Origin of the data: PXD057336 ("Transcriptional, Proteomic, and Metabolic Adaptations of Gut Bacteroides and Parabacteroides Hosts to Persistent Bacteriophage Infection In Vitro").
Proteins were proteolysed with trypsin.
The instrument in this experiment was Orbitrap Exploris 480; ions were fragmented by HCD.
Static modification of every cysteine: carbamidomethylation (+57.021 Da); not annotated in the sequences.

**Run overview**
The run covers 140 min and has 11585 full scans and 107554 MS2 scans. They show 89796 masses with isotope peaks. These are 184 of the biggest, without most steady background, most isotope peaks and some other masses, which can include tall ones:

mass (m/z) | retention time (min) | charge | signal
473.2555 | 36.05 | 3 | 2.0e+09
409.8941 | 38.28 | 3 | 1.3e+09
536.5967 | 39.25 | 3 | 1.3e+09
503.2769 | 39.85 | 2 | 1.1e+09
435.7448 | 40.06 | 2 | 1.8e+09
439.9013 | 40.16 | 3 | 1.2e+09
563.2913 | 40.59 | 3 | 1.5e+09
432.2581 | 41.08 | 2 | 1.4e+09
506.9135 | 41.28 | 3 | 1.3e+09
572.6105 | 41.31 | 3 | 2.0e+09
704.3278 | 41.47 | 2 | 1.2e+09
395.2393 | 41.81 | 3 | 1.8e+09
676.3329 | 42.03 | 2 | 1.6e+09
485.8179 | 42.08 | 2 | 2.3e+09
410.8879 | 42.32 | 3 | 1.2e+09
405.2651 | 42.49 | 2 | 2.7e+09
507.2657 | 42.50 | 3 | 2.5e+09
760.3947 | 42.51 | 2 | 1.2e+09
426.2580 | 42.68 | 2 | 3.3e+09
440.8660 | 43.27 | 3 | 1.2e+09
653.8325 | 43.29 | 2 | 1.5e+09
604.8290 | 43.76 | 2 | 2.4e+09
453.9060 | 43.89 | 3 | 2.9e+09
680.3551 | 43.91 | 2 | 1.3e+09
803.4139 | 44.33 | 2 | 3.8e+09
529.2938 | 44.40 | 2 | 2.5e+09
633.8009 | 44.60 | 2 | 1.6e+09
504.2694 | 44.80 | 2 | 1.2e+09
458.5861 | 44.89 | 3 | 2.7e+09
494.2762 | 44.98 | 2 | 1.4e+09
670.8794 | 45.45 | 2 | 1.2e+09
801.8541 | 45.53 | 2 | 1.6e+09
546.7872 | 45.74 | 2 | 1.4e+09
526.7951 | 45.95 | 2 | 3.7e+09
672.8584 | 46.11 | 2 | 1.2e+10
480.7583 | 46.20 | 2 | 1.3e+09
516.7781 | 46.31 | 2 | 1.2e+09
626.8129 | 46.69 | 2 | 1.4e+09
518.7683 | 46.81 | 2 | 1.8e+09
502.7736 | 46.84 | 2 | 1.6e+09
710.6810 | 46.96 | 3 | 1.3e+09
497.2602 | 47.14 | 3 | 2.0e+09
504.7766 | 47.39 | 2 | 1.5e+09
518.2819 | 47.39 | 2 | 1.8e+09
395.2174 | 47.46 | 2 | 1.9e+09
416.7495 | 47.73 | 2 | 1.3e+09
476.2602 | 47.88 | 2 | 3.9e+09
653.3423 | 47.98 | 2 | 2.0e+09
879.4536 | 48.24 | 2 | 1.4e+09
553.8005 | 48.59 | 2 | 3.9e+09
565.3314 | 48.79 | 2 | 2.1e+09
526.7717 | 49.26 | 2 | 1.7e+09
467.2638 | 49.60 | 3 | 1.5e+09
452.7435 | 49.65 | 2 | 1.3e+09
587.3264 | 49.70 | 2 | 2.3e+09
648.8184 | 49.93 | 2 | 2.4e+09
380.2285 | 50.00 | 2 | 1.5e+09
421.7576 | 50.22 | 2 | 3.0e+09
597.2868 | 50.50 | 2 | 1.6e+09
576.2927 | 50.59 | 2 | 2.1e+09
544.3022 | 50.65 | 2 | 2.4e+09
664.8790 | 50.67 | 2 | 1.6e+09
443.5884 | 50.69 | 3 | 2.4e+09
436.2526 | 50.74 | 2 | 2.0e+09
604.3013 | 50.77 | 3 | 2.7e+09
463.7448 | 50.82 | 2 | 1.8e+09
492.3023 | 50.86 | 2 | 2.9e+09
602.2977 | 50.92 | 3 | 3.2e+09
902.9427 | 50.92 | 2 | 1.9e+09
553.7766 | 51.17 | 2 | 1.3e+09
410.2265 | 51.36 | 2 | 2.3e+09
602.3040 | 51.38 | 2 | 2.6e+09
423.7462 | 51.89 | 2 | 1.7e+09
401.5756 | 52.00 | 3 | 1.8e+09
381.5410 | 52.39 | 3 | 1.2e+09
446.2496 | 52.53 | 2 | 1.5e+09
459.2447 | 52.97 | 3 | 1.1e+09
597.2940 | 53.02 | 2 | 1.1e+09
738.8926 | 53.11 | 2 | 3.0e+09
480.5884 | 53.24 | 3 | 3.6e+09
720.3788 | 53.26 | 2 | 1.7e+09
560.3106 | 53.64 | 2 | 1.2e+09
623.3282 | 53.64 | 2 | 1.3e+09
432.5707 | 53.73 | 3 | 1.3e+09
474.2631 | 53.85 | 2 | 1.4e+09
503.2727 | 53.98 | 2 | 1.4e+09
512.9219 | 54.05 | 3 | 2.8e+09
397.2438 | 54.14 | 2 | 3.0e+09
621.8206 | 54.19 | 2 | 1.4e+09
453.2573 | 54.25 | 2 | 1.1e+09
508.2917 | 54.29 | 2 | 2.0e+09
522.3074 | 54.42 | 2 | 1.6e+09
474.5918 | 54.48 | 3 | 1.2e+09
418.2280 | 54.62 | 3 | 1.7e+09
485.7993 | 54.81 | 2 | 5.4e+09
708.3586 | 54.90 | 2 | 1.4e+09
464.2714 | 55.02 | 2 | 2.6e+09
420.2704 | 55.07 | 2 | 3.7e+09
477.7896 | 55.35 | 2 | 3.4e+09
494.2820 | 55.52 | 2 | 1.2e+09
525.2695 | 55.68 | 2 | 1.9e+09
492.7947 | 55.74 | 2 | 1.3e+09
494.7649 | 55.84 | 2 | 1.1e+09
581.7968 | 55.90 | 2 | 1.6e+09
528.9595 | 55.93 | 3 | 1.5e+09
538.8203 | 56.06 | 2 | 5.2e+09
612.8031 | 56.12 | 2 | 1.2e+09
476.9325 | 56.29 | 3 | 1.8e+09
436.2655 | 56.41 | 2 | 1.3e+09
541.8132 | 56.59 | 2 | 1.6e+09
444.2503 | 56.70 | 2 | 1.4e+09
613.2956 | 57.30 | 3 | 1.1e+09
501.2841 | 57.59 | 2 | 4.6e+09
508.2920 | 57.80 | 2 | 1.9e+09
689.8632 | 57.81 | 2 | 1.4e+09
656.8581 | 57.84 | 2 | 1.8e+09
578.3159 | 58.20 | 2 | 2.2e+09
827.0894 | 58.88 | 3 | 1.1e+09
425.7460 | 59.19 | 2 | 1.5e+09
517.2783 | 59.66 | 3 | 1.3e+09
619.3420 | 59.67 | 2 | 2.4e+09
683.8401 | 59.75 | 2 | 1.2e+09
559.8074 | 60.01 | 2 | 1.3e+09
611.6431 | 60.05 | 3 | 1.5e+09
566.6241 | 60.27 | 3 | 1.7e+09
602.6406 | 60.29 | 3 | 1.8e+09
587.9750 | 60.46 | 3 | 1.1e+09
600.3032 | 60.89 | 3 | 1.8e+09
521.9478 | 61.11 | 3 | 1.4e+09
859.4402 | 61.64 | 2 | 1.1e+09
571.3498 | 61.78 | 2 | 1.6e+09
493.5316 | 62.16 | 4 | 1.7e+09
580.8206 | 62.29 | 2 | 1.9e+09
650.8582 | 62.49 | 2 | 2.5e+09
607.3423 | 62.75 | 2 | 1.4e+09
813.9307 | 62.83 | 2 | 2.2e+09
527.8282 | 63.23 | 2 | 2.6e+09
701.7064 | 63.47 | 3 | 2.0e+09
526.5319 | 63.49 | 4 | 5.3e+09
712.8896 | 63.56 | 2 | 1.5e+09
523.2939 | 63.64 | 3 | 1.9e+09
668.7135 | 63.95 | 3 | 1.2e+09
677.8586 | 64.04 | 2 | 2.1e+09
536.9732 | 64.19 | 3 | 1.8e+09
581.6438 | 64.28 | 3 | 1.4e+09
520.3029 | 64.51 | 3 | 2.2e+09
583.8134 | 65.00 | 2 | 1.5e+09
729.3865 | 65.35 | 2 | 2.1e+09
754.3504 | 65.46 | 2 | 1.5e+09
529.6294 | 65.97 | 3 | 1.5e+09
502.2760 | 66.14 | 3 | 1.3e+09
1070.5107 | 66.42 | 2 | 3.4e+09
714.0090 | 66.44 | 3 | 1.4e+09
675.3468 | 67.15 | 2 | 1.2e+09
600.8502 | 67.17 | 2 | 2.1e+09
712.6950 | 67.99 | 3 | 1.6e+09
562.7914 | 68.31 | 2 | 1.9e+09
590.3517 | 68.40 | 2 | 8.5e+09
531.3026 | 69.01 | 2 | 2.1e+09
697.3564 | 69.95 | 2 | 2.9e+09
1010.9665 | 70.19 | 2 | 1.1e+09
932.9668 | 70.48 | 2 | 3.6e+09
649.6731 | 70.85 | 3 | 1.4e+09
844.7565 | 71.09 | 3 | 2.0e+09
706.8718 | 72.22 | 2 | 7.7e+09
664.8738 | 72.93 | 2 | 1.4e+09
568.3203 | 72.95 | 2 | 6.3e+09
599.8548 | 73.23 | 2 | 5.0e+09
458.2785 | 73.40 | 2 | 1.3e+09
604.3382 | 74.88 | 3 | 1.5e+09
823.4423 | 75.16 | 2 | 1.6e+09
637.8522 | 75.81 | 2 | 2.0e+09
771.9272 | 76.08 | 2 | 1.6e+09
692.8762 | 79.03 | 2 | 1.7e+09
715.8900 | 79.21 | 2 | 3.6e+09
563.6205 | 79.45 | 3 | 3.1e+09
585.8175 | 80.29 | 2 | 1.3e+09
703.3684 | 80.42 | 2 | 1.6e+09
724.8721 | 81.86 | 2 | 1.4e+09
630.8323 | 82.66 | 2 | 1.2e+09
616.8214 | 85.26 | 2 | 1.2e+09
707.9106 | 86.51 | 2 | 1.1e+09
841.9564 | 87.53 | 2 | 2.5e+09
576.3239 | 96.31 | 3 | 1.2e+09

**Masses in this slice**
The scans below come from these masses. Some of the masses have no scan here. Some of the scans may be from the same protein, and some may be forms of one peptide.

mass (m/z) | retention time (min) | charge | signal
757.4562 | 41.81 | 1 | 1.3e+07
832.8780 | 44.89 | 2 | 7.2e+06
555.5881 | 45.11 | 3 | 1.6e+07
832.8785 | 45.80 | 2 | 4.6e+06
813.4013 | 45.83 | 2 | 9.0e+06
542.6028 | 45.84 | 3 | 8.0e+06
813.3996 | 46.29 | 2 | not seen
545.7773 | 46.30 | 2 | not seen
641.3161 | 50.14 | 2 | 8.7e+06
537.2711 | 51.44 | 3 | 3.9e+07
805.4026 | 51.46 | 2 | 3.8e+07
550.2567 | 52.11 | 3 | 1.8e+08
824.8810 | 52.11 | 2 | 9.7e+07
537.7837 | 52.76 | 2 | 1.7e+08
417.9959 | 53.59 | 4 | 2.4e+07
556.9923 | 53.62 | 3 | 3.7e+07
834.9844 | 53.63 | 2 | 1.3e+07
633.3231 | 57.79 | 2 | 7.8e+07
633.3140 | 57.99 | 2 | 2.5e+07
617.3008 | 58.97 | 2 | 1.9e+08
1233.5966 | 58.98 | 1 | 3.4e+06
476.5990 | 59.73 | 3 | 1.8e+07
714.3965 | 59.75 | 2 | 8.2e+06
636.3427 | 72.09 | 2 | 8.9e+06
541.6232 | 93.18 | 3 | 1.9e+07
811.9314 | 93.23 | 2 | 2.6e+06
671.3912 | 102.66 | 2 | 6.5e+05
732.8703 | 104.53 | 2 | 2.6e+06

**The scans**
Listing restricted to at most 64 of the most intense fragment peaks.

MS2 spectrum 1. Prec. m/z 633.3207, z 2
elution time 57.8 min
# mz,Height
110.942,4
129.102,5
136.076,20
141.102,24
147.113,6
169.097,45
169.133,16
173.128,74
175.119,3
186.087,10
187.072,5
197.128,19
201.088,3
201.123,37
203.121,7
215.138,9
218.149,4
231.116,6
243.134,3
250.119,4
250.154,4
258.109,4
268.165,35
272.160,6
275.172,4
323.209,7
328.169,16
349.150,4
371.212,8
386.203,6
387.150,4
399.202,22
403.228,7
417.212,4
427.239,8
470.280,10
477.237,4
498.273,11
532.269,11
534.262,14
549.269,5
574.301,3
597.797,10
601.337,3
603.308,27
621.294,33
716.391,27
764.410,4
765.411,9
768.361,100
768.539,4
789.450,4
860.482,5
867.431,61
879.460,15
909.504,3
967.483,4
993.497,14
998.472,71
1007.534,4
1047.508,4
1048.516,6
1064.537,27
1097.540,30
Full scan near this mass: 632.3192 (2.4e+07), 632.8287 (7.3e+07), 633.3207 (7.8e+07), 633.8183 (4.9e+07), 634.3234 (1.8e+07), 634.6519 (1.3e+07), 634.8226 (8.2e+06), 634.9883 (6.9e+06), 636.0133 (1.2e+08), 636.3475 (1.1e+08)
Call: APVMVFSGTNSR 0.99
Assignments: y7+ at 768.36, y9+ at 998.47, y8+ at 867.43, b2+ at 169.10, b3+ at 268.17, y6+ at 621.29, y10+ at 1097.54, a2+ at 141.10, b4+ at 399.20, internal-PV at 197.13, internal-PV-CO at 169.13, internal-PVM at 328.17, y5+ at 534.26, b5+ at 498.27, y11++ at 597.80, a5+ at 470.28, a4+ at 371.21, internal-PVMV at 427.24, internal-VM-CO at 203.12, internal-VM at 231.12, y10++ at 549.27, y4+ at 477.24, b3-H2O+ at 250.15, y1+ at 175.12, internal-PVMVF at 574.30

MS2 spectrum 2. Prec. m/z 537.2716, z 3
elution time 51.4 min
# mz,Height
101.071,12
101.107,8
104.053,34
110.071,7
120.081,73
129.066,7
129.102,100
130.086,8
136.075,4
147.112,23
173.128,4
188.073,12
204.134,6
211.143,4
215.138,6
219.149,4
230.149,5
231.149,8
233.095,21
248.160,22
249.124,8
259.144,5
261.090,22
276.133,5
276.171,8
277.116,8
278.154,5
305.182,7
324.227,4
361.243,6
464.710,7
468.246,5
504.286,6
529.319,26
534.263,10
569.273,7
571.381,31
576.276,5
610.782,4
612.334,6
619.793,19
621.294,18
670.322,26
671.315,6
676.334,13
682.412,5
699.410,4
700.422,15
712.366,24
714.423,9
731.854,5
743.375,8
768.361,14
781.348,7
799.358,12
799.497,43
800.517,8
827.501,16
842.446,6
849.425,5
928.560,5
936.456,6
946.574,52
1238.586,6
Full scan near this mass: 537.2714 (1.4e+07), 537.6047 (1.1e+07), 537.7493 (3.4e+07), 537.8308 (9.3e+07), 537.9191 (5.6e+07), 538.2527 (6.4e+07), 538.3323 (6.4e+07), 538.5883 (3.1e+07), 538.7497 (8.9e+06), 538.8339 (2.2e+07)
Against scan 1, this peptide measures about 344.17 Da heavier. The peaks in common include scan 1's y5+, y6+ and y7+. Moved by the same mass: scan 1's b3+ to 612.33 (b6+ here), b4+ to 743.38 (b7+ here), b5+ to 842.45 (b8+ here).
Call: SEKAPVMVFSGTNSR 0.90
Assignments: imm F at 120.08, imm M at 104.05, y6+ at 621.29, y7+ at 768.36, y5+ at 534.26, imm K at 101.11, b7+ at 743.38, b8+ at 842.45, b6+ at 612.33, y8-H2O+ at 849.43
Likely co-fragmented peptide: KFVEPLITK/2 at m/z 537.83, with y1+ at 147.11, y2+ at 248.16, b2+ at 276.17, y3+ at 361.24, y5+ at 571.38, y6+ at 700.42, y7+ at 799.50, b7+ at 827.50

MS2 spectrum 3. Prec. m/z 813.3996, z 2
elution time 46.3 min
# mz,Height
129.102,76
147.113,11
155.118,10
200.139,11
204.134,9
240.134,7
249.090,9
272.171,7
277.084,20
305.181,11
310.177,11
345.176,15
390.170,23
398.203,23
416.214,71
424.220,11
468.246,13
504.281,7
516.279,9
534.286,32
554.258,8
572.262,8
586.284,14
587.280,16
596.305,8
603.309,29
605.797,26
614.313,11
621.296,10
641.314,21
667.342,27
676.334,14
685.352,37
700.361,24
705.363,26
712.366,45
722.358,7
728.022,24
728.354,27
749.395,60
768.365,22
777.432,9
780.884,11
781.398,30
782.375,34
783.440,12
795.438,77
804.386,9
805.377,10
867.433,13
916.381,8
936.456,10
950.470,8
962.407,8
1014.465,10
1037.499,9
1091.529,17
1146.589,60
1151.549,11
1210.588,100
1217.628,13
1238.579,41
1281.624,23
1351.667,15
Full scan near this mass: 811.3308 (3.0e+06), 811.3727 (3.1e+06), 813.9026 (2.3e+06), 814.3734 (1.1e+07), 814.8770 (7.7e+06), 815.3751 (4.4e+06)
Compared with scan 1, this peptide measures about 360.16 Da heavier. Shared peaks include scan 1's y6+, y7+ and y8+.
Call: SEKAPVM(ox)VFSGTNSR 0.99
Assignments: y11+ at 1210.59, b4+ at 416.21, y11-CH4SO+ at 1146.59, p-CH4SO++ at 781.40, y13++ at 705.36, y11++ at 605.80, y12+ at 1281.62, b4-H2O+ at 398.20, y7+ at 768.37, y12++ at 641.31, b3+ at 345.18, y12-CH4SO+ at 1217.63, y8+ at 867.43, y6+ at 621.30, y9+ at 1014.47, y9-CH4SO+ at 950.47
Likely co-fragmented peptide: M(ox)EISNTSHPFYTGK/2 at m/z 814.37, with y1+ at 147.11, y2+ at 204.13, b2+ at 277.08, y3+ at 305.18, b3+ at 390.17, y4+ at 468.25, y6+ at 712.37, b8+ at 916.38, y8+ at 936.46, y9+ at 1037.50, y10+ at 1151.55, y11+ at 1238.58, y12+ at 1351.67

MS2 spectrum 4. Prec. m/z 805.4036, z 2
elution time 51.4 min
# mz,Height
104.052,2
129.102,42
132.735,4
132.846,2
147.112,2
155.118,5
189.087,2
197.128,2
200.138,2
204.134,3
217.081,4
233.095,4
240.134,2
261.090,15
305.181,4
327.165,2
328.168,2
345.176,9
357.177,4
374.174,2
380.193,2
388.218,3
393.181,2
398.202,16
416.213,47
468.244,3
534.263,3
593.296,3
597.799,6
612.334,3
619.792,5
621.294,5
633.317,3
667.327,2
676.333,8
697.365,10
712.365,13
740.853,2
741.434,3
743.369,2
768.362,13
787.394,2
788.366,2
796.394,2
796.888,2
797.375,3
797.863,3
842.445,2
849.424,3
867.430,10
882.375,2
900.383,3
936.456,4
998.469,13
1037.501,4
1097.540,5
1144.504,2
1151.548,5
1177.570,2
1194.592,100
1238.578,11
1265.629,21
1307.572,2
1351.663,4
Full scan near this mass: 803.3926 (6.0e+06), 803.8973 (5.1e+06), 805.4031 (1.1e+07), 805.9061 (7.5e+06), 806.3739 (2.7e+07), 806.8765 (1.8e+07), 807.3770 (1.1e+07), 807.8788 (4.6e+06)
The same neutral mass as scan 2, in a different charge state and at about the same time. The peaks in common include scan 2's b6+, b7+, b8+, y5+, y6+ and y7+.
Call: SEKAPVMVFSGTNSR 0.99
Assignments: y11+ at 1194.59, b4+ at 416.21, y12+ at 1265.63, b4-H2O+ at 398.20, y7+ at 768.36, y9+ at 998.47, y8+ at 867.43, y13++ at 697.37, b3+ at 345.18, y11++ at 597.80, y10+ at 1097.54, y6+ at 621.29, b2+ at 217.08, y12++ at 633.32, y8-H2O+ at 849.42, b6+ at 612.33, a4+ at 388.22, y5+ at 534.26, imm M at 104.05, a2+ at 189.09, b8+ at 842.45, b7+ at 743.37, p-NH3++ at 796.89, internal-KA at 200.14, internal-PVM at 328.17, internal-PV at 197.13, b3-H2O+ at 327.17, p-H2O++ at 796.39, y11-NH3+ at 1177.57
Likely co-fragmented peptide: MEISNTSHPFYTGK/2 at m/z 806.38, with y1+ at 147.11, y2+ at 204.13, b2+ at 261.09, y3+ at 305.18, b3+ at 374.17, y4+ at 468.24, y6+ at 712.37, b8+ at 900.38, y8+ at 936.46, y9+ at 1037.50, b10+ at 1144.50, y10+ at 1151.55, y11+ at 1238.58, b11+ at 1307.57, y12+ at 1351.66

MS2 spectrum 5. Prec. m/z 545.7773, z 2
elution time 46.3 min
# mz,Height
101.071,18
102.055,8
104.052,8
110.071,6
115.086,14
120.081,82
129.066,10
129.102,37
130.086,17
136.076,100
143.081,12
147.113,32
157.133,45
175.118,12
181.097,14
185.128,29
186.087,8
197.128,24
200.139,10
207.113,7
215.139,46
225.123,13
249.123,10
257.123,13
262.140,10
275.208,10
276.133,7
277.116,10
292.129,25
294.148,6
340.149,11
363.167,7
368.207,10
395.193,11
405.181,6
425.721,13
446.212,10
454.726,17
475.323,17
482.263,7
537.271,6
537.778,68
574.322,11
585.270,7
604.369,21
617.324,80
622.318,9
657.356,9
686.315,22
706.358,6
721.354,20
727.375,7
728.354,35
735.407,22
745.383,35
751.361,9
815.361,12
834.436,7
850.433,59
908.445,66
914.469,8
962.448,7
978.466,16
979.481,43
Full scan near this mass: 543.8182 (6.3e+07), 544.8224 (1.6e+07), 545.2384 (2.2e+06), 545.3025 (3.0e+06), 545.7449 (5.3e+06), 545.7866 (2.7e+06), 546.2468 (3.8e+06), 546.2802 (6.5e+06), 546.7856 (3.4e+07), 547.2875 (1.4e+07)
Call: AANIM(ox)LDAGAK 0.90
Assignments: y1-H2O+ at 129.10, y1+ at 147.11, y7+ at 721.35, y1-NH3+ at 130.09, a2+ at 115.09, b3+ at 257.12, b2+ at 143.08, y6+ at 574.32, y2-H2O+ at 200.14, y7-CH4SO+ at 657.36, imm M at 104.05, y8+ at 834.44, p-NH3++ at 537.27
Likely co-fragmented peptide: GAFETYQM(ox)K/2 at m/z 545.74, with b2+ at 129.07, b3+ at 276.13, y2+ at 294.15, y4+ at 585.27, y5+ at 686.32, y6+ at 815.36

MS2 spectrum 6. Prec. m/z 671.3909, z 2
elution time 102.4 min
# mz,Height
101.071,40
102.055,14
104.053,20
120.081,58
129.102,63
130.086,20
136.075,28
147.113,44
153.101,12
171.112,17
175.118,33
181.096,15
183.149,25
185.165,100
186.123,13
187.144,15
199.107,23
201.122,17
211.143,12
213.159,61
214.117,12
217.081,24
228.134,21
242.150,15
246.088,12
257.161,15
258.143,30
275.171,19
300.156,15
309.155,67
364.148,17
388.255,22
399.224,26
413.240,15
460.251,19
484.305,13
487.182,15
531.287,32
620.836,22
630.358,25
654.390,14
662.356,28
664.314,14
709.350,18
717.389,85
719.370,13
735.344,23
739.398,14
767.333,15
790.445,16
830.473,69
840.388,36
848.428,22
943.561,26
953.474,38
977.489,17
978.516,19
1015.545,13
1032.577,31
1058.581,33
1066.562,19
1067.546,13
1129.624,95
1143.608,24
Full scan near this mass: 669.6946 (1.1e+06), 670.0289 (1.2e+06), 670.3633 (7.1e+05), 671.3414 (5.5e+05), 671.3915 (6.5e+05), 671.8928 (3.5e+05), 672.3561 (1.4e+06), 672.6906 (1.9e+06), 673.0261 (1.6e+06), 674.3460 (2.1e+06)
Call: LVADLLSVAGIDR 0.99
Assignments: a2+ at 185.17, y11+ at 1129.62, y7+ at 717.39, y8+ at 830.47, b2+ at 213.16, y1+ at 175.12, y10+ at 1058.58, y5+ at 531.29, internal-SVA at 258.14, b4+ at 399.22, y9+ at 943.56, y6+ at 630.36, internal-VAG at 228.13, y4+ at 460.25, internal-ADL at 300.16, internal-ADLL at 413.24, internal-AGI at 242.15

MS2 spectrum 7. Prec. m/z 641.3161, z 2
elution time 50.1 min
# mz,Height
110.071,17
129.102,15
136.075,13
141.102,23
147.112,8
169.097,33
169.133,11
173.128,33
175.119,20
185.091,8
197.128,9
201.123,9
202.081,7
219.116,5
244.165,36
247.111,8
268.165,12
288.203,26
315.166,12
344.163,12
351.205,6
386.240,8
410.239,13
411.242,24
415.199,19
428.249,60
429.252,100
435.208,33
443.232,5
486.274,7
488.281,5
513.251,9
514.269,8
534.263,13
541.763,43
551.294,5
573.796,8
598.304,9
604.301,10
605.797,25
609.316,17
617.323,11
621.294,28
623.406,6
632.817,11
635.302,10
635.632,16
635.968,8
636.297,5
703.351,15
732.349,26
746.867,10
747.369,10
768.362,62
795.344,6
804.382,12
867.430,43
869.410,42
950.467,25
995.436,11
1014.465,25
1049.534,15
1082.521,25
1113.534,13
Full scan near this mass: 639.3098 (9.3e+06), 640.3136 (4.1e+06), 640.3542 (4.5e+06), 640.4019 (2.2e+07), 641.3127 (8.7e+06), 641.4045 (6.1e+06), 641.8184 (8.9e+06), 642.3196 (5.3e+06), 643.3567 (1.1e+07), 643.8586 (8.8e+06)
Relative to scan 1, this peptide measures about 15.99 Da heavier. Shared peaks include that scan's b2+, b3+, y1+, y5+, y6+, y7+ and y8+. Moved by the same mass, divided by the ion's charge: scan 1's b4+ to 415.20, b5+ to 514.27, y9+ to 1014.47, y10+ to 1113.53, y11++ to 605.80.
Call: APVM(ox)VFSGTNSR 0.99
Assignments: y7+ at 768.36, y8+ at 867.43, b2+ at 169.10, y6+ at 621.29, y9+ at 1014.47, y9-CH4SO+ at 950.47, y11++ at 605.80, a2+ at 141.10, y1+ at 175.12, b4+ at 415.20, p-CH4SO++ at 609.32, y10-CH4SO+ at 1049.53, y5+ at 534.26, y10+ at 1113.53, b3+ at 268.17, internal-PVM(ox) at 344.16, y11-CH4SO++ at 573.80, b5+ at 514.27, a5+ at 486.27, internal-PVM(ox)V at 443.23

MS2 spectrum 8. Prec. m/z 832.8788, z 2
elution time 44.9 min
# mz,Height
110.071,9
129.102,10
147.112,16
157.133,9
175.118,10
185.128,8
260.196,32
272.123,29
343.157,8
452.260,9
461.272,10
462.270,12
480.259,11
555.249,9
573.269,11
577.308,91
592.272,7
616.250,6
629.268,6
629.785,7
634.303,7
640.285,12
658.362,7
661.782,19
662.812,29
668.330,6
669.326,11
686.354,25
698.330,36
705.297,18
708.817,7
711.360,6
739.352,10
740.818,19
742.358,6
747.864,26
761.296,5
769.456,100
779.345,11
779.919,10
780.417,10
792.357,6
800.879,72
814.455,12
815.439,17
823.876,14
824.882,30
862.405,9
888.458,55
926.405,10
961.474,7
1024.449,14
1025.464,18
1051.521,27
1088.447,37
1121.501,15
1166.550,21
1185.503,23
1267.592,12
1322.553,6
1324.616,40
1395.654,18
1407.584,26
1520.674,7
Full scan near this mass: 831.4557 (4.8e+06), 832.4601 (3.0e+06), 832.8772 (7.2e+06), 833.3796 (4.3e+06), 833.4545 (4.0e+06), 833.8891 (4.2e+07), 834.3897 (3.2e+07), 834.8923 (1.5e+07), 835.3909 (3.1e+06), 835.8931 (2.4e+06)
Call: AIASHCVM(ox)SDPASFR 0.99
Assignments: y5+ at 577.31, p-CH4SO++ at 800.88, b10+ at 1088.45, b11+ at 1185.50, y11++ at 661.78, y13++ at 740.82, y12++ at 705.30, y9+ at 1025.46, y10-CH4SO+ at 1121.50, b10-CH4SO+ at 1024.45, p-H2O++ at 823.88, b6+ at 640.29, b5+ at 480.26, b7+ at 739.35, y8+ at 926.41, y1+ at 175.12, y8-CH4SO+ at 862.41, a5+ at 452.26, a2+ at 157.13, imm H at 110.07, b2+ at 185.13, y9-CH4SO+ at 961.47, y13-CH4SO++ at 708.82, y11-CH4SO++ at 629.79, a7+ at 711.36, y11+ at 1322.55

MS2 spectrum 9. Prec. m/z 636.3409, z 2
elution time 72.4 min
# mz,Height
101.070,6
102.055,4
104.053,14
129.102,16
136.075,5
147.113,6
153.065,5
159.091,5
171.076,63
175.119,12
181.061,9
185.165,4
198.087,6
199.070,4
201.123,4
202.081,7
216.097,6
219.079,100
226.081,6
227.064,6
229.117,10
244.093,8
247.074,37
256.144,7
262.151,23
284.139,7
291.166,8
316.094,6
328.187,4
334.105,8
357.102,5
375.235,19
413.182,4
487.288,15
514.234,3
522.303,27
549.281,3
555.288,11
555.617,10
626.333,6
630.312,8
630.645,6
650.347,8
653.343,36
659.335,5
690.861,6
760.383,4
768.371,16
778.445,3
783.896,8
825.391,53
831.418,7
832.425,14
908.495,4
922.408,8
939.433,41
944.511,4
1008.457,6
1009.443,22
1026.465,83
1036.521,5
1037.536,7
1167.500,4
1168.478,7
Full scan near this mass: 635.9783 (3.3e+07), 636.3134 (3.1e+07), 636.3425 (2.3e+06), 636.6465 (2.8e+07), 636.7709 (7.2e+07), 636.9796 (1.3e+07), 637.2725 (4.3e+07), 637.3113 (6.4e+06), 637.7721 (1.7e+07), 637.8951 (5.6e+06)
Call: DLVIATPDVGGSK 0.90
Assignments: y1-H2O+ at 129.10, b2+ at 229.12, y3+ at 291.17, y9+ at 831.42, y1+ at 147.11, y7+ at 659.34, b3+ at 328.19, a2+ at 201.12, y10+ at 944.51, y8+ at 760.38
Likely co-fragmented peptide: DMSNGDMFLSR/2 at m/z 636.77, with y1+ at 175.12, b2+ at 247.07, y2+ at 262.15, b3+ at 334.11, y3+ at 375.24, y4+ at 522.30, y5+ at 653.34, y6+ at 768.37, y7+ at 825.39, y8+ at 939.43, y9+ at 1026.47

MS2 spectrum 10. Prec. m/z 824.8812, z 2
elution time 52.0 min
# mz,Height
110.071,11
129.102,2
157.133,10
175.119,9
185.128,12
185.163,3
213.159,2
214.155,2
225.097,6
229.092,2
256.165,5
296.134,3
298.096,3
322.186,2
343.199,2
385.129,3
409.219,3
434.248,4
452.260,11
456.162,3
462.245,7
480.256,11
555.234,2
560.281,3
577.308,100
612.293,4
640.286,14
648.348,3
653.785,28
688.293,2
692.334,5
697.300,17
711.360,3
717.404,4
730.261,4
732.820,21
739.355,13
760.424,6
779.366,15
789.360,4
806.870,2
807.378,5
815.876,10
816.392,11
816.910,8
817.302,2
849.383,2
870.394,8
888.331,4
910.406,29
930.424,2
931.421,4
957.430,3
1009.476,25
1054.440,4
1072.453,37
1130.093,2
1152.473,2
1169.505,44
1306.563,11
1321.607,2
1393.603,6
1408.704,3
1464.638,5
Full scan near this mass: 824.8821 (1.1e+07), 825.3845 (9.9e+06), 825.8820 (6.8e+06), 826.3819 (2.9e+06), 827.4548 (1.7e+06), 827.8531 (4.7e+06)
Relative to scan 8, this peptide measures about 16.00 Da lighter. Recurring here: scan 8's b2+, b5+, b6+, b7+, y1+ and y5+. Shifted by that mass: scan 8's b10+ to 1072.45, b11+ to 1169.51, y8+ to 910.41, y9+ to 1009.48, y11+ to 1306.56.
Call: AIASHCVMSDPASFR 0.99
Assignments: y5+ at 577.31, b11+ at 1169.51, b10+ at 1072.45, y8+ at 910.41, y11++ at 653.79, y9+ at 1009.48, y13++ at 732.82, y12++ at 697.30, y7+ at 779.37, b6+ at 640.29, b7+ at 739.36, b2+ at 185.13, imm H at 110.07, a5+ at 452.26, y11+ at 1306.56, b5+ at 480.26, a2+ at 157.13, p-H2O++ at 815.88, y1+ at 175.12, b8+ at 870.39, b5-H2O+ at 462.25, internal-SH at 225.10, y12+ at 1393.60, b3+ at 256.17, y13+ at 1464.64, y6+ at 692.33, a6+ at 612.29, b10-H2O+ at 1054.44, y14++ at 789.36, internal-HC at 298.10, internal-ASH at 296.13, y5-NH3+ at 560.28, internal-SHC at 385.13, y3+ at 409.22, a7+ at 711.36, internal-ASHC at 456.16, b9+ at 957.43, y12-H2O++ at 688.29, b4+ at 343.20, y2+ at 322.19, y10-NH3+ at 1152.47

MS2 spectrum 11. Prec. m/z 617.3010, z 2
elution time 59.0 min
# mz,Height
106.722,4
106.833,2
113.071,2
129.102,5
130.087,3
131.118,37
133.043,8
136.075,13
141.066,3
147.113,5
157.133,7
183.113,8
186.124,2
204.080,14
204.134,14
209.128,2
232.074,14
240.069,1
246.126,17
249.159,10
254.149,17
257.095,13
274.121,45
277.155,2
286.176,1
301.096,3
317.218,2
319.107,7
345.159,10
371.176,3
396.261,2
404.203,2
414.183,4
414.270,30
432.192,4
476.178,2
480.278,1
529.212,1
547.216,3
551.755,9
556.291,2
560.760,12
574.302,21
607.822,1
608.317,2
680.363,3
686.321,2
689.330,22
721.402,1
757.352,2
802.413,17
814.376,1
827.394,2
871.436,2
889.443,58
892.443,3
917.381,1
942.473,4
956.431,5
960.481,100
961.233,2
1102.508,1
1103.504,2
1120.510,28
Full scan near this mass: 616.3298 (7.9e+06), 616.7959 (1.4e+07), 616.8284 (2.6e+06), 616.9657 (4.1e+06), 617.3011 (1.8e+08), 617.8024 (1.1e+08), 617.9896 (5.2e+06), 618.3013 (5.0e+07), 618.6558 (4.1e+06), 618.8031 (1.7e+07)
Call: ICASLDCPLGK 0.99
Assignments: y9+ at 960.48, y8+ at 889.44, b2+ at 274.12, y4+ at 414.27, y10+ at 1120.51, y6+ at 689.33, y5+ at 574.30, y7+ at 802.41, a2+ at 246.13, internal-CA at 232.07, y2+ at 204.13, internal-CA-CO at 204.08, y10++ at 560.76, b3+ at 345.16, y10-H2O++ at 551.76, imm C(cam) at 133.04, internal-CAS at 319.11, y1-H2O+ at 129.10, y1+ at 147.11, b4-H2O+ at 414.18, y9-H2O+ at 942.47, b4+ at 432.19, internal-CAS-H2O at 301.10, internal-CPL at 371.18, y1-NH3+ at 130.09, y8-H2O+ at 871.44, y3+ at 317.22, y4-H2O+ at 396.26, y10-H2O+ isotope at 1103.50, y2-H2O+ at 186.12, internal-SLDC at 476.18, y10-H2O+ at 1102.51, b8+ at 917.38

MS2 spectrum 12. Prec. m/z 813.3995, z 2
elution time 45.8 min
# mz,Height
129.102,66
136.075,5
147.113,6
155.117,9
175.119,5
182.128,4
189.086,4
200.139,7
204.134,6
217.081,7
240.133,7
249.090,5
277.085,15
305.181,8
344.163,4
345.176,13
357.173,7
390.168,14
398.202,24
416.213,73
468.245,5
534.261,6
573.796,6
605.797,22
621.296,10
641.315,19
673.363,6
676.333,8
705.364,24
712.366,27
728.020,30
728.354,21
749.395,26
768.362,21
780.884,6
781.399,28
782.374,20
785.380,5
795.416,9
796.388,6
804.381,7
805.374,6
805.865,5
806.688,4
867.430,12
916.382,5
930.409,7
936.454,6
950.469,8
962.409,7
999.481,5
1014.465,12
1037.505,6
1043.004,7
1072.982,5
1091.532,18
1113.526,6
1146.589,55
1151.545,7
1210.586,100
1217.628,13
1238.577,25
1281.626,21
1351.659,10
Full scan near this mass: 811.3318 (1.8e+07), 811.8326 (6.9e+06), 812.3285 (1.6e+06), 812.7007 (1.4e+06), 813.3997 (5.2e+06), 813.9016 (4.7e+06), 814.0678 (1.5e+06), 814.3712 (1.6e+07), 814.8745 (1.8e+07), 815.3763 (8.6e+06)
The same precursor as scan 3. Shared peaks include that scan's y7+, y8+, y9+, y11+, y11++, y12+, y12++ and y13++.
Call: SEKAPVM(ox)VFSGTNSR 0.99
Assignments: y11+ at 1210.59, b4+ at 416.21, y11-CH4SO+ at 1146.59, p-CH4SO++ at 781.40, y13++ at 705.36, b4-H2O+ at 398.20, y11++ at 605.80, y12+ at 1281.63, y7+ at 768.36, y12++ at 641.32, b3+ at 345.18, y12-CH4SO+ at 1217.63, y8+ at 867.43, y9+ at 1014.47, y6+ at 621.30, y9-CH4SO+ at 950.47, internal-KA at 200.14, b2+ at 217.08, y13-CH4SO++ at 673.36, y5+ at 534.26, y10+ at 1113.53, y11-CH4SO++ at 573.80, y1+ at 175.12, a2+ at 189.09, internal-PVM(ox) at 344.16
Likely co-fragmented peptide: M(ox)EISNTSHPFYTGK/2 at m/z 814.37, with y1+ at 147.11, y2+ at 204.13, b2+ at 277.09, y3+ at 305.18, b3+ at 390.17, y4+ at 468.25, y6+ at 712.37, b8+ at 916.38, y8+ at 936.45, y9+ at 1037.51, y10+ at 1151.55, y11+ at 1238.58, y12+ at 1351.66

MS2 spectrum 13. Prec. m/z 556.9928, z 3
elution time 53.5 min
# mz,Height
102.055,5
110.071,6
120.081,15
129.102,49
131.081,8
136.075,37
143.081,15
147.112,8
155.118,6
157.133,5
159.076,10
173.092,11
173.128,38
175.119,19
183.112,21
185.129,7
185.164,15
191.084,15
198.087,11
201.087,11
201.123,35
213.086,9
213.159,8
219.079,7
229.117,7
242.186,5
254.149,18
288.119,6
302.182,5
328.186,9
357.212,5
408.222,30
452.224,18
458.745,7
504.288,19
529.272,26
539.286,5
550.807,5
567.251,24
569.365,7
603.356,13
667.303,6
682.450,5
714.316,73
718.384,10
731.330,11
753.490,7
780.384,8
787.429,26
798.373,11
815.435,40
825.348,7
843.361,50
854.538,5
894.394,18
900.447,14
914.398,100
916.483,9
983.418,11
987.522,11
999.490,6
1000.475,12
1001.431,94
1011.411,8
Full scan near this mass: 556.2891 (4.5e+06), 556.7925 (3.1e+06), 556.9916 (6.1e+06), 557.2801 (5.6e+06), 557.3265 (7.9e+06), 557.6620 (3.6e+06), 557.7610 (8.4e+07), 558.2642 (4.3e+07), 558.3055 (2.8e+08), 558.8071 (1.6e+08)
Call: LKDLVIATPDVGGSKR 0.99
Assignments: y8+ at 815.44, y8++ at 408.22, y5+ at 504.29, y1+ at 175.12, y6+ at 603.36, y10+ at 987.52, y7+ at 718.38, y9+ at 916.48, y9++ at 458.75, b5+ at 569.37, b7+ at 753.49, y6++ at 302.18, b2+ at 242.19, b6+ at 682.45, b3+ at 357.21, y11++ at 550.81, b8+ at 854.54
Likely co-fragmented peptide: LSAEFDNYR/2 at m/z 557.76, with b2+ at 201.12, y3+ at 452.22, y4+ at 567.25, y5+ at 714.32, y6+ at 843.36, y7+ at 914.40, y8+ at 1001.43

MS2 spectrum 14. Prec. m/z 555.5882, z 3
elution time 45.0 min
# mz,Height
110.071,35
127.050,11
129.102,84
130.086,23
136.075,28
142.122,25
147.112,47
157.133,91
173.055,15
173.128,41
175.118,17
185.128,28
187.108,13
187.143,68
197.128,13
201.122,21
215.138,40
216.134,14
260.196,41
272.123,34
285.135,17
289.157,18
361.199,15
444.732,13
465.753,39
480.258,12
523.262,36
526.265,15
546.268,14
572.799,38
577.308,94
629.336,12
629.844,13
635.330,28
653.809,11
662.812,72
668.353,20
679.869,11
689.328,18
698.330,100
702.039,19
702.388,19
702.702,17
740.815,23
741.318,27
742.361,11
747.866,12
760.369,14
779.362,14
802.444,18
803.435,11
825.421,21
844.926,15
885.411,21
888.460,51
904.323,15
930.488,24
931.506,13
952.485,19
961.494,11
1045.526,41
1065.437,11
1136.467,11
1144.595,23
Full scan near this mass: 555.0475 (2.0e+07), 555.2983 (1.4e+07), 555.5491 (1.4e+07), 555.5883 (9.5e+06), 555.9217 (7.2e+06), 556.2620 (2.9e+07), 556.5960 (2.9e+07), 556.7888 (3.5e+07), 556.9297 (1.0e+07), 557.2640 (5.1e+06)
The same neutral mass as scan 8, in a different charge state and at about the same time. Shared peaks include scan 8's b2+, b5+, y1+, y5+ and y13++.
Call: AIASHCVM(ox)SDPASFR 0.90
Assignments: y5+ at 577.31, a2+ at 157.13, imm H at 110.07, b2+ at 185.13, y13++ isotope at 741.32, y13++ at 740.82, y5++ at 289.16, y1+ at 175.12, y7+ at 779.36, b5+ at 480.26

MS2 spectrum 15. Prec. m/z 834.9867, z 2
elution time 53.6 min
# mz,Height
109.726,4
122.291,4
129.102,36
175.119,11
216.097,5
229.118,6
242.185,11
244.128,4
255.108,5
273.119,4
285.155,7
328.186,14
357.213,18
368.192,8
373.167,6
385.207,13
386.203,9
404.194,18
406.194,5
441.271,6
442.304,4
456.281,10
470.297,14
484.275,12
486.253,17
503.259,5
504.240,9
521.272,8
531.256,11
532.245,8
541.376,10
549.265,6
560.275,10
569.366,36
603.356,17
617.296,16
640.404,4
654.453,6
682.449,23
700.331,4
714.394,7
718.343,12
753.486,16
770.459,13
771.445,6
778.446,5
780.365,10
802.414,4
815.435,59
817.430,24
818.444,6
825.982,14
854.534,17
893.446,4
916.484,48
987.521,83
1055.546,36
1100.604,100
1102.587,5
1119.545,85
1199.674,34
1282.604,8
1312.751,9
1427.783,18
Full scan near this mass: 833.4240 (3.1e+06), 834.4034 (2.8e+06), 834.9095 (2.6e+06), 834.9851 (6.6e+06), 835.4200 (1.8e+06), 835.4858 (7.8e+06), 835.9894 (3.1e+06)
The same neutral mass as scan 13, in a different charge state and at about the same time. The peaks in common include that scan's b6+, b7+, b8+, y1+, y6+, y8+, y9+ and y10+.
Call: LKDLVIATPDVGGSKR 0.99
Assignments: y11+ at 1100.60, y10+ at 987.52, y8+ at 815.44, y9+ at 916.48, b5+ at 569.37, y12+ at 1199.67, b6+ at 682.45, b3+ at 357.21, y14+ at 1427.78, y6+ at 603.36, b8+ at 854.53, b7+ at 753.49, internal-DLV at 328.19, b4+ at 470.30, p-H2O++ at 825.98, b2+ at 242.19, y1+ at 175.12, internal-KDLV at 456.28, y13+ at 1312.75, y14++ at 714.39, internal-DLVI at 441.27, a6+ at 654.45, internal-DL at 229.12, y15++ at 778.45, internal-KD at 244.13, a4+ at 442.30
Likely co-fragmented peptide: LGNTYPEITQM(ox)QTR/2 at m/z 834.41, with b3+ at 285.16, b4+ at 386.20, b5+ at 549.27, y6+ at 780.37, y7+ at 893.45, y9+ at 1119.55, y10+ at 1282.60

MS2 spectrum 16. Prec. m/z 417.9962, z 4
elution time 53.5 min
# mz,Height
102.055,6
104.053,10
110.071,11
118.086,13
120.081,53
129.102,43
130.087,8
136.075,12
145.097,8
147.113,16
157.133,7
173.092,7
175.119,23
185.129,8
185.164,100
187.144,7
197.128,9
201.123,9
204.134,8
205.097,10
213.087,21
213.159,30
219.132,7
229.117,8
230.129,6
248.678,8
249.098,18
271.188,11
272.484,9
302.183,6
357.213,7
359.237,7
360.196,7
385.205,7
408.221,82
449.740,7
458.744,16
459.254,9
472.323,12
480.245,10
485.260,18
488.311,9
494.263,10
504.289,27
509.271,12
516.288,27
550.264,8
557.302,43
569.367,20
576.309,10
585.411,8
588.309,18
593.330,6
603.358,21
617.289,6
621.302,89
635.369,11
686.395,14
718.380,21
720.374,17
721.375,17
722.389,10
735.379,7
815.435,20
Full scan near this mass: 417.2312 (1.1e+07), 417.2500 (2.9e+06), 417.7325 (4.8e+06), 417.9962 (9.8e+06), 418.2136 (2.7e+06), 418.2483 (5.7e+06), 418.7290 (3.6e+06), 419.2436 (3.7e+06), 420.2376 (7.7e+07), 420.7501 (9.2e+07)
Same neutral mass as scan 13, in a different charge state and at about the same time. Recurring here: that scan's y1+, y5+, y6+, y6++, y7+, y8+, y8++ and y9++.
Call: LKDLVIATPDVGGSKR 0.99
Assignments: y8++ at 408.22, y5+ at 504.29, y1+ at 175.12, y6+ at 603.36, y7+ at 718.38, b5+ at 569.37, y8+ at 815.44, y10-H2O++ at 485.26, y9++ at 458.74, y10++ at 494.26, y8+++ at 272.48, b3+ at 357.21, y9-H2O++ at 449.74, y6++ at 302.18

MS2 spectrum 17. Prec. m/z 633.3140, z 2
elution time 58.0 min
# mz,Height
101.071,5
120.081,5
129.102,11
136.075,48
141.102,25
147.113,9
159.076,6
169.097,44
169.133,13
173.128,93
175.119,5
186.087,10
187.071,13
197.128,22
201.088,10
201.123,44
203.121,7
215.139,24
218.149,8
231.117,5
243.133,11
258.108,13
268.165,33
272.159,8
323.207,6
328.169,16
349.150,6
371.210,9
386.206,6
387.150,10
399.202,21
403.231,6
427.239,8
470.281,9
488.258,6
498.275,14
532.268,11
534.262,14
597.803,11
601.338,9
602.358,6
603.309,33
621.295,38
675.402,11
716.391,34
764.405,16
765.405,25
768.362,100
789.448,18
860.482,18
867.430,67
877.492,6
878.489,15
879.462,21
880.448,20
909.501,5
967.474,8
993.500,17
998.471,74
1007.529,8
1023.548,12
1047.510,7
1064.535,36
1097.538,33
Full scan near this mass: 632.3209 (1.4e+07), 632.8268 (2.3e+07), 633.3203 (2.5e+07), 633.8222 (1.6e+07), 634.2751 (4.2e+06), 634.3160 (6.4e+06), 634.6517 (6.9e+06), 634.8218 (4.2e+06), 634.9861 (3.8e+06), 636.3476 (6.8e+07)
Same precursor as scan 1 and at about the same time. Recurring here: scan 1's y1+, y5+, y6+, y7+, y8+, y9+, y10+ and y11++.
Call: APVMVFSGTNSR 0.90
Assignments: y7+ at 768.36, y9+ at 998.47, y8+ at 867.43, b2+ at 169.10, y6+ at 621.30, b3+ at 268.17, y10+ at 1097.54, a2+ at 141.10, b4+ at 399.20, internal-PVM at 328.17, y5+ at 534.26, b5+ at 498.28, y11++ at 597.80, a5+ at 470.28, a4+ at 371.21, internal-PVMV at 427.24, y1+ at 175.12, imm F at 120.08
Likely co-fragmented peptide: DAAEIYIQQGR/2 at m/z 632.32, with b2+ at 187.07, b3+ at 258.11, b4+ at 387.15, y4+ at 488.26, y5+ at 601.34, y6+ at 764.41, y7+ at 877.49

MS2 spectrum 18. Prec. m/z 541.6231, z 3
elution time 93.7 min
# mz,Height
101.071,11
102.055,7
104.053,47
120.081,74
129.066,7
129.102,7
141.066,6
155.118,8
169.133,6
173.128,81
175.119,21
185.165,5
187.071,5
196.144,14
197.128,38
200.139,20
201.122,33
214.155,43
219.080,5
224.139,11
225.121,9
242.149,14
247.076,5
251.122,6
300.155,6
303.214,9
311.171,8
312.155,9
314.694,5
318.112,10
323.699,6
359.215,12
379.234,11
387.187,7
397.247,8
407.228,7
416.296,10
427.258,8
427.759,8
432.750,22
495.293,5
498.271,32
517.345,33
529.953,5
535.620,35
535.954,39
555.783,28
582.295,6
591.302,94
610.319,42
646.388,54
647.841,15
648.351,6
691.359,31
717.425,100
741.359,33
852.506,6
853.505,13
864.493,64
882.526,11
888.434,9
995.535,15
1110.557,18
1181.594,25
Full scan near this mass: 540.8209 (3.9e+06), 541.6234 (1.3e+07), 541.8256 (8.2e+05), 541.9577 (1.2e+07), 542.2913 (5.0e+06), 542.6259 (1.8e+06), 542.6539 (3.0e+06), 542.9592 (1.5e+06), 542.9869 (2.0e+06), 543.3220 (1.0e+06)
Call: QLSIADMFAETIKR 0.99
Assignments: y6+ at 717.43, y10++ at 591.30, internal-LS-CO at 173.13, imm F at 120.08, y7+ at 864.49, y5+ at 646.39, imm M at 104.05, a2+ at 214.16, b6-H2O+ at 610.32, p-H2O+++ isotope at 535.95, p-H2O+++ at 535.62, b7-H2O+ at 741.36, y4+ at 517.35, internal-LS at 201.12, y8++ at 498.27, y12++ at 691.36, y9++ at 555.78, y10+ at 1181.59, y7++ at 432.75, y1+ at 175.12, y3-NH3++ at 200.14, y9+ at 1110.56, y11++ at 647.84, y8+ at 995.54, b2+ at 242.15, y6++ at 359.22, b2-H2O+ at 224.14, a1+ at 101.07, y3+ at 416.30, internal-ADM at 318.11, b2-NH3+ at 225.12, y2+ at 303.21, b8-H2O+ at 888.43, b3-NH3+ at 312.16, b3-H2O+ at 311.17, internal-SIAD at 387.19, imm E at 102.06, y5++ at 323.70, y10-H2O++ at 582.30, internal-IAD at 300.16, internal-AD at 187.07, b5-H2O+ at 495.29, y5-H2O++ at 314.69, internal-DM-CO at 219.08, internal-DM at 247.08

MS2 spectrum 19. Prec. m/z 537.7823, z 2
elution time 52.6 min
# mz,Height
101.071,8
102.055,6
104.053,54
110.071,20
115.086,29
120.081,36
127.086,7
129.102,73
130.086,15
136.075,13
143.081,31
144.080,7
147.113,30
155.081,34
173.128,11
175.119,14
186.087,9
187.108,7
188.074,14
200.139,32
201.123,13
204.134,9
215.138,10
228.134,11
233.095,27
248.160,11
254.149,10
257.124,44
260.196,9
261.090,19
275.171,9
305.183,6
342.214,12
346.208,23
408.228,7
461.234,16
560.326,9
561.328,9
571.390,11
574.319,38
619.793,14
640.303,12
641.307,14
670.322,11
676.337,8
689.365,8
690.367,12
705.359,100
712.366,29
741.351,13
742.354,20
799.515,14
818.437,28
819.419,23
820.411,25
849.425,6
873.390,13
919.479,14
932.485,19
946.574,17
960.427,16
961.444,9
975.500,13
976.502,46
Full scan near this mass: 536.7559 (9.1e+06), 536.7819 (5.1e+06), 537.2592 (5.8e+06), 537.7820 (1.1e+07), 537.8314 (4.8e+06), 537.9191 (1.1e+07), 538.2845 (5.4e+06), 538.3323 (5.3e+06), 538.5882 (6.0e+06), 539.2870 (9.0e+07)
Compared with scan 5, this peptide measures about 15.99 Da lighter. The peaks in common include that scan's b2+, b3+, y1+ and y6+. Shifted by that mass: scan 5's y7+ to 705.36, y8+ to 818.44.
Call: AANIMLDAGAK 0.99
Assignments: y7+ at 705.36, y1-H2O+ at 129.10, imm M at 104.05, b3+ at 257.12, y6+ at 574.32, y2-H2O+ at 200.14, b2+ at 143.08, y1+ at 147.11, a2+ at 115.09, y8+ at 818.44, y4+ at 346.21, y9+ at 932.49, y5+ at 461.23, y1-NH3+ at 130.09, y2-NH3+ at 201.12, y3+ at 275.17

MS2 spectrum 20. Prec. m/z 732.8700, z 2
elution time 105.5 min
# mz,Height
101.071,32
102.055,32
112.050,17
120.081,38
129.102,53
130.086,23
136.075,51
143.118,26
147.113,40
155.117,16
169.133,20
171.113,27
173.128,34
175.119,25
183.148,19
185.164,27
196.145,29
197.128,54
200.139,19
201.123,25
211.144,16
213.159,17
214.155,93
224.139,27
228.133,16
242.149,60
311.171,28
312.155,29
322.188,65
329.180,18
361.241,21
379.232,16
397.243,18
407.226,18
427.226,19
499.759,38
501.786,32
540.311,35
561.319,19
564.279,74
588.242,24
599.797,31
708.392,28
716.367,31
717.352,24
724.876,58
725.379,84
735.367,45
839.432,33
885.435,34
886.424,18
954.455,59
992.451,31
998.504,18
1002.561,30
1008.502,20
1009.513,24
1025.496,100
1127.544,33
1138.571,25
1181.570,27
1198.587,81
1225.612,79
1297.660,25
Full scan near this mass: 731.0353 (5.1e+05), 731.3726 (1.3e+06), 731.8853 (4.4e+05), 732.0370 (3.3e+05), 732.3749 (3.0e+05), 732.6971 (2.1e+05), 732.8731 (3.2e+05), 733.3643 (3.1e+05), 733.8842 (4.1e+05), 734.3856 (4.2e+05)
Call: QLSIAD(-h2o)M(ox)FAETIK 0.60
Assignments: a2+ at 214.16, b2+ at 242.15, y1-H2O+ at 129.10, y1+ at 147.11, imm F at 120.08, a1+ at 101.07, imm E at 102.06, b3-NH3+ at 312.16, b3-H2O+ at 311.17, y6+ at 708.39, b2-H2O+ at 224.14, y1-NH3+ at 130.09, y3+ at 361.24, y5+ at 561.32, b3+ at 329.18, b8-H2O+ at 886.42

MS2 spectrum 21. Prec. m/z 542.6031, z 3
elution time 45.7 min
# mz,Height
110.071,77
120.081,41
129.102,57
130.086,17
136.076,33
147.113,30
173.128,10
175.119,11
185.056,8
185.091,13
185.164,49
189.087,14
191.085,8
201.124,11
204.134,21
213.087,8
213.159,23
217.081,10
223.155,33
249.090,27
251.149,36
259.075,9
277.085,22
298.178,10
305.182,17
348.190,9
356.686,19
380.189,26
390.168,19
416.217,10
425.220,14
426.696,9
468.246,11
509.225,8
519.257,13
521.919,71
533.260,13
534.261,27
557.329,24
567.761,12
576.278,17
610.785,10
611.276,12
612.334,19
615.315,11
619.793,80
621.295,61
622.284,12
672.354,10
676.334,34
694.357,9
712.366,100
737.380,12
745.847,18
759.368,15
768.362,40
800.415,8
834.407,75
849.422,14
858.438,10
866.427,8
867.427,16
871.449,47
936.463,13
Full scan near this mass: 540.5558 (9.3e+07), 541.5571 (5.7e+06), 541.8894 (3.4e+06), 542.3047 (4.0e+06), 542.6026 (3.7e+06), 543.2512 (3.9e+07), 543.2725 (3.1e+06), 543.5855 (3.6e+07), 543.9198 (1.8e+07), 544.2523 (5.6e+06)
Same neutral mass as scan 3, at another charge. Shared peaks include that scan's b4+, y6+, y7+ and y8+.
Call: SEKAPVM(ox)VFSGTNSR 0.99
Assignments: y6+ at 621.30, imm F at 120.08, y7+ at 768.36, y5+ at 534.26, b7++ at 380.19, b6+ at 612.33, y8+ at 867.43, b7+ at 759.37, a2+ at 189.09, y8-H2O+ at 849.42, y1+ at 175.12, b8+ at 858.44, b2+ at 217.08, b4+ at 416.22
Likely co-fragmented peptide: M(ox)EISNTSHPFYTGK/3 at m/z 543.25, with y1+ at 147.11, y2+ at 204.13, b2+ at 277.09, y3+ at 305.18, b3+ at 390.17, y4+ at 468.25, y5+ at 615.32, y6+ at 712.37

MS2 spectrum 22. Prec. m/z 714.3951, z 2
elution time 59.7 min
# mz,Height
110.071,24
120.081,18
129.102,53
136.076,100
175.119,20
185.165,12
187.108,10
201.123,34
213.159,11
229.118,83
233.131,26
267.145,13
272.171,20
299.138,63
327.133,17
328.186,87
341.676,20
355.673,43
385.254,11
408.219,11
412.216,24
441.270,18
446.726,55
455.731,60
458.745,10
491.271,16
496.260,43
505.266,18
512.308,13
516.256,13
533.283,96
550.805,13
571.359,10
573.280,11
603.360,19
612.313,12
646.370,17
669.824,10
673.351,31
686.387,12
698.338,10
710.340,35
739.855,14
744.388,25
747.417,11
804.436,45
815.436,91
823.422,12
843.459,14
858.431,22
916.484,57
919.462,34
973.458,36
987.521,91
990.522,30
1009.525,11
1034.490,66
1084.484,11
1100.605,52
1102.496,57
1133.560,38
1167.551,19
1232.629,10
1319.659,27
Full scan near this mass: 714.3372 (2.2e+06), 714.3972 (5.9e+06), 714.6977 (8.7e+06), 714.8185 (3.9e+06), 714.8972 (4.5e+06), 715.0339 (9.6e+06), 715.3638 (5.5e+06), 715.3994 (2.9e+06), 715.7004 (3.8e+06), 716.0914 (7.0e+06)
Relative to scan 9, the neutral mass is about 156.11 Da heavier. Recurring here: that scan's b2+ and b3+. Shifted by that mass: scan 9's y7+ to 815.44 (y8+ here), y8+ to 916.48 (y9+ here), y9+ to 987.52 (y10+ here), y10+ to 1100.61 (y11+ here).
Call: DLVIATPDVGGSKR 0.99
Assignments: y10+ at 987.52, y8+ at 815.44, b3+ at 328.19, b2+ at 229.12, y9+ at 916.48, y11+ at 1100.61, a2+ at 201.12, y1+ at 175.12, y6+ at 603.36, b4+ at 441.27, y11++ at 550.81, b5+ at 512.31, y8++ at 408.22, y9++ at 458.75
Likely co-fragmented peptide: KVCNAHISVVDDGTIPFNR/3 at m/z 714.70, with y4+ at 533.28, b5+ at 573.28, y5+ at 646.37, b6+ at 710.34, y6+ at 747.42, y7+ at 804.44, b7+ at 823.42, y8+ at 919.46, b9+ at 1009.53, y9+ at 1034.49, y10+ at 1133.56, y11+ at 1232.63, y12+ at 1319.66

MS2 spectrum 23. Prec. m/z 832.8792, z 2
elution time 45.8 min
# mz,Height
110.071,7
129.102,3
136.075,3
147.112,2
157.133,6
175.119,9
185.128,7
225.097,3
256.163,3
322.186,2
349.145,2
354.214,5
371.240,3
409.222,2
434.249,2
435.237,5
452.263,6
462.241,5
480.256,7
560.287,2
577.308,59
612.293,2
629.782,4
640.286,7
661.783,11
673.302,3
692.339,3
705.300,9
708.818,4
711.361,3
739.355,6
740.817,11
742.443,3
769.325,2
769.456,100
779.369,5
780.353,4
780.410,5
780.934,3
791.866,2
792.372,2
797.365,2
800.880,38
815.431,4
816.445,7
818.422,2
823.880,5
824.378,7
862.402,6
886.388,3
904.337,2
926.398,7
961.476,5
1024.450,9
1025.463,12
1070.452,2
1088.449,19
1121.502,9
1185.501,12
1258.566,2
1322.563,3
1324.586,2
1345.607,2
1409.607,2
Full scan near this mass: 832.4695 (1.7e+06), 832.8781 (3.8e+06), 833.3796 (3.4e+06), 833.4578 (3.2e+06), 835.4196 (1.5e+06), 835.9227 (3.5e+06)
Same precursor as scan 8. The peaks in common include that scan's y1+, y5+, y8+, y9+, y11+, y11++, y12++ and y13++.
Call: AIASHCVM(ox)SDPASFR 0.99
Assignments: y5+ at 577.31, p-CH4SO++ at 800.88, b10+ at 1088.45, b11+ at 1185.50, y9+ at 1025.46, y13++ at 740.82, y11++ at 661.78, y1+ at 175.12, b10-CH4SO+ at 1024.45, y10-CH4SO+ at 1121.50, y12++ at 705.30, b5+ at 480.26, b6+ at 640.29, b2+ at 185.13, imm H at 110.07, p-H2O++ isotope at 824.38, y8+ at 926.40, b7+ at 739.36, a2+ at 157.13, a5+ at 452.26, y8-CH4SO+ at 862.40, y7+ at 779.37, b5-H2O+ at 462.24, y9-CH4SO+ at 961.48, p-H2O++ at 823.88, y13-CH4SO++ at 708.82, y11-CH4SO++ at 629.78, a7+ at 711.36, b8+ at 886.39, internal-SH at 225.10, b3+ at 256.16, y6+ at 692.34, y12-CH4SO++ at 673.30, y11+ at 1322.56, a6+ at 612.29, y3+ at 409.22, y5-NH3+ at 560.29, y12+ at 1409.61, y11-CH4SO+ at 1258.57, y2+ at 322.19, y14++ at 797.37

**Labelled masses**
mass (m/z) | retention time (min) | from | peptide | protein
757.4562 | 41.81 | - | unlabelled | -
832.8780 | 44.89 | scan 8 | AIASHCVM(ox)SDPASFR | ribose-phosphate diphosphokinase (A0A139LI78)
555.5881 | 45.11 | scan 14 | AIASHCVM(ox)SDPASFR | ribose-phosphate diphosphokinase (A0A139LI78)
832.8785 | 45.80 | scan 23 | AIASHCVM(ox)SDPASFR | ribose-phosphate diphosphokinase (A0A139LI78)
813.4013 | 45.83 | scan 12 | SEKAPVM(ox)VFSGTNSR | ribose-phosphate diphosphokinase (A0A139LI78)
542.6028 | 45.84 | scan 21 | SEKAPVM(ox)VFSGTNSR | ribose-phosphate diphosphokinase (A0A139LI78)
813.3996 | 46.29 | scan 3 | SEKAPVM(ox)VFSGTNSR | ribose-phosphate diphosphokinase (A0A139LI78)
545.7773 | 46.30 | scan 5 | AANIM(ox)LDAGAK | ribose-phosphate diphosphokinase (A0A139LI78)
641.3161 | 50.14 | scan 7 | APVM(ox)VFSGTNSR | ribose-phosphate diphosphokinase (A0A139LI78)
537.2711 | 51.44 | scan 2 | SEKAPVMVFSGTNSR | ribose-phosphate diphosphokinase (A0A139LI78)
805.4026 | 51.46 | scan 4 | SEKAPVMVFSGTNSR | ribose-phosphate diphosphokinase (A0A139LI78)
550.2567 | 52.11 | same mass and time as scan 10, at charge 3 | AIASHCVMSDPASFR | ribose-phosphate diphosphokinase (A0A139LI78)
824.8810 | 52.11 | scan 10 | AIASHCVMSDPASFR | ribose-phosphate diphosphokinase (A0A139LI78)
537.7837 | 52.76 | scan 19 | AANIMLDAGAK | ribose-phosphate diphosphokinase (A0A139LI78)
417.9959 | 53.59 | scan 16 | LKDLVIATPDVGGSKR | ribose-phosphate diphosphokinase (A0A139LI78)
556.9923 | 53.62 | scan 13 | LKDLVIATPDVGGSKR | ribose-phosphate diphosphokinase (A0A139LI78)
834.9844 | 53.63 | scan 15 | LKDLVIATPDVGGSKR | ribose-phosphate diphosphokinase (A0A139LI78)
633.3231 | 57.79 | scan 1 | APVMVFSGTNSR | ribose-phosphate diphosphokinase (A0A139LI78)
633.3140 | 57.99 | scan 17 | APVMVFSGTNSR | ribose-phosphate diphosphokinase (A0A139LI78)
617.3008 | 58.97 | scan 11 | ICASLDCPLGK | ribose-phosphate diphosphokinase (A0A139LI78)
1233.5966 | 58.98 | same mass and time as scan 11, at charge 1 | ICASLDCPLGK | ribose-phosphate diphosphokinase (A0A139LI78)
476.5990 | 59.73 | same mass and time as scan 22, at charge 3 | DLVIATPDVGGSKR | ribose-phosphate diphosphokinase (A0A139LI78)
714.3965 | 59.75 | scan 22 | DLVIATPDVGGSKR | ribose-phosphate diphosphokinase (A0A139LI78)
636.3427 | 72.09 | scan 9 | DLVIATPDVGGSK | ribose-phosphate diphosphokinase (A0A139LI78)
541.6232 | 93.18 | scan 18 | QLSIADMFAETIKR | ribose-phosphate diphosphokinase (A0A139LI78)
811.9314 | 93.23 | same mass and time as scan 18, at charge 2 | QLSIADMFAETIKR | ribose-phosphate diphosphokinase (A0A139LI78)
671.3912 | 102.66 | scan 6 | LVADLLSVAGIDR | ribose-phosphate diphosphokinase (A0A139LI78)
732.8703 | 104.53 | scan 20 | QLSIAD(-h2o)M(ox)FAETIK (uncertain) | ribose-phosphate diphosphokinase (A0A139LI78), if the peptide is right

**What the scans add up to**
- Scans 1, 2, 3, 4, 5, 6, 7, 8, 9, 10, 11, 12, 13, 14, 15, 16, 17, 18, 19, 21, 22 and 23: 10 peptides of ribose-phosphate diphosphokinase (HMPREF2531_02219, A0A139LI78, Bacteroides intestinalis). These scans cover residues 2-16, 22-32, 113-125, 162-177, 232-242, 246-260 and 286-299 of its 312 residues. Scan 20 may belong here too.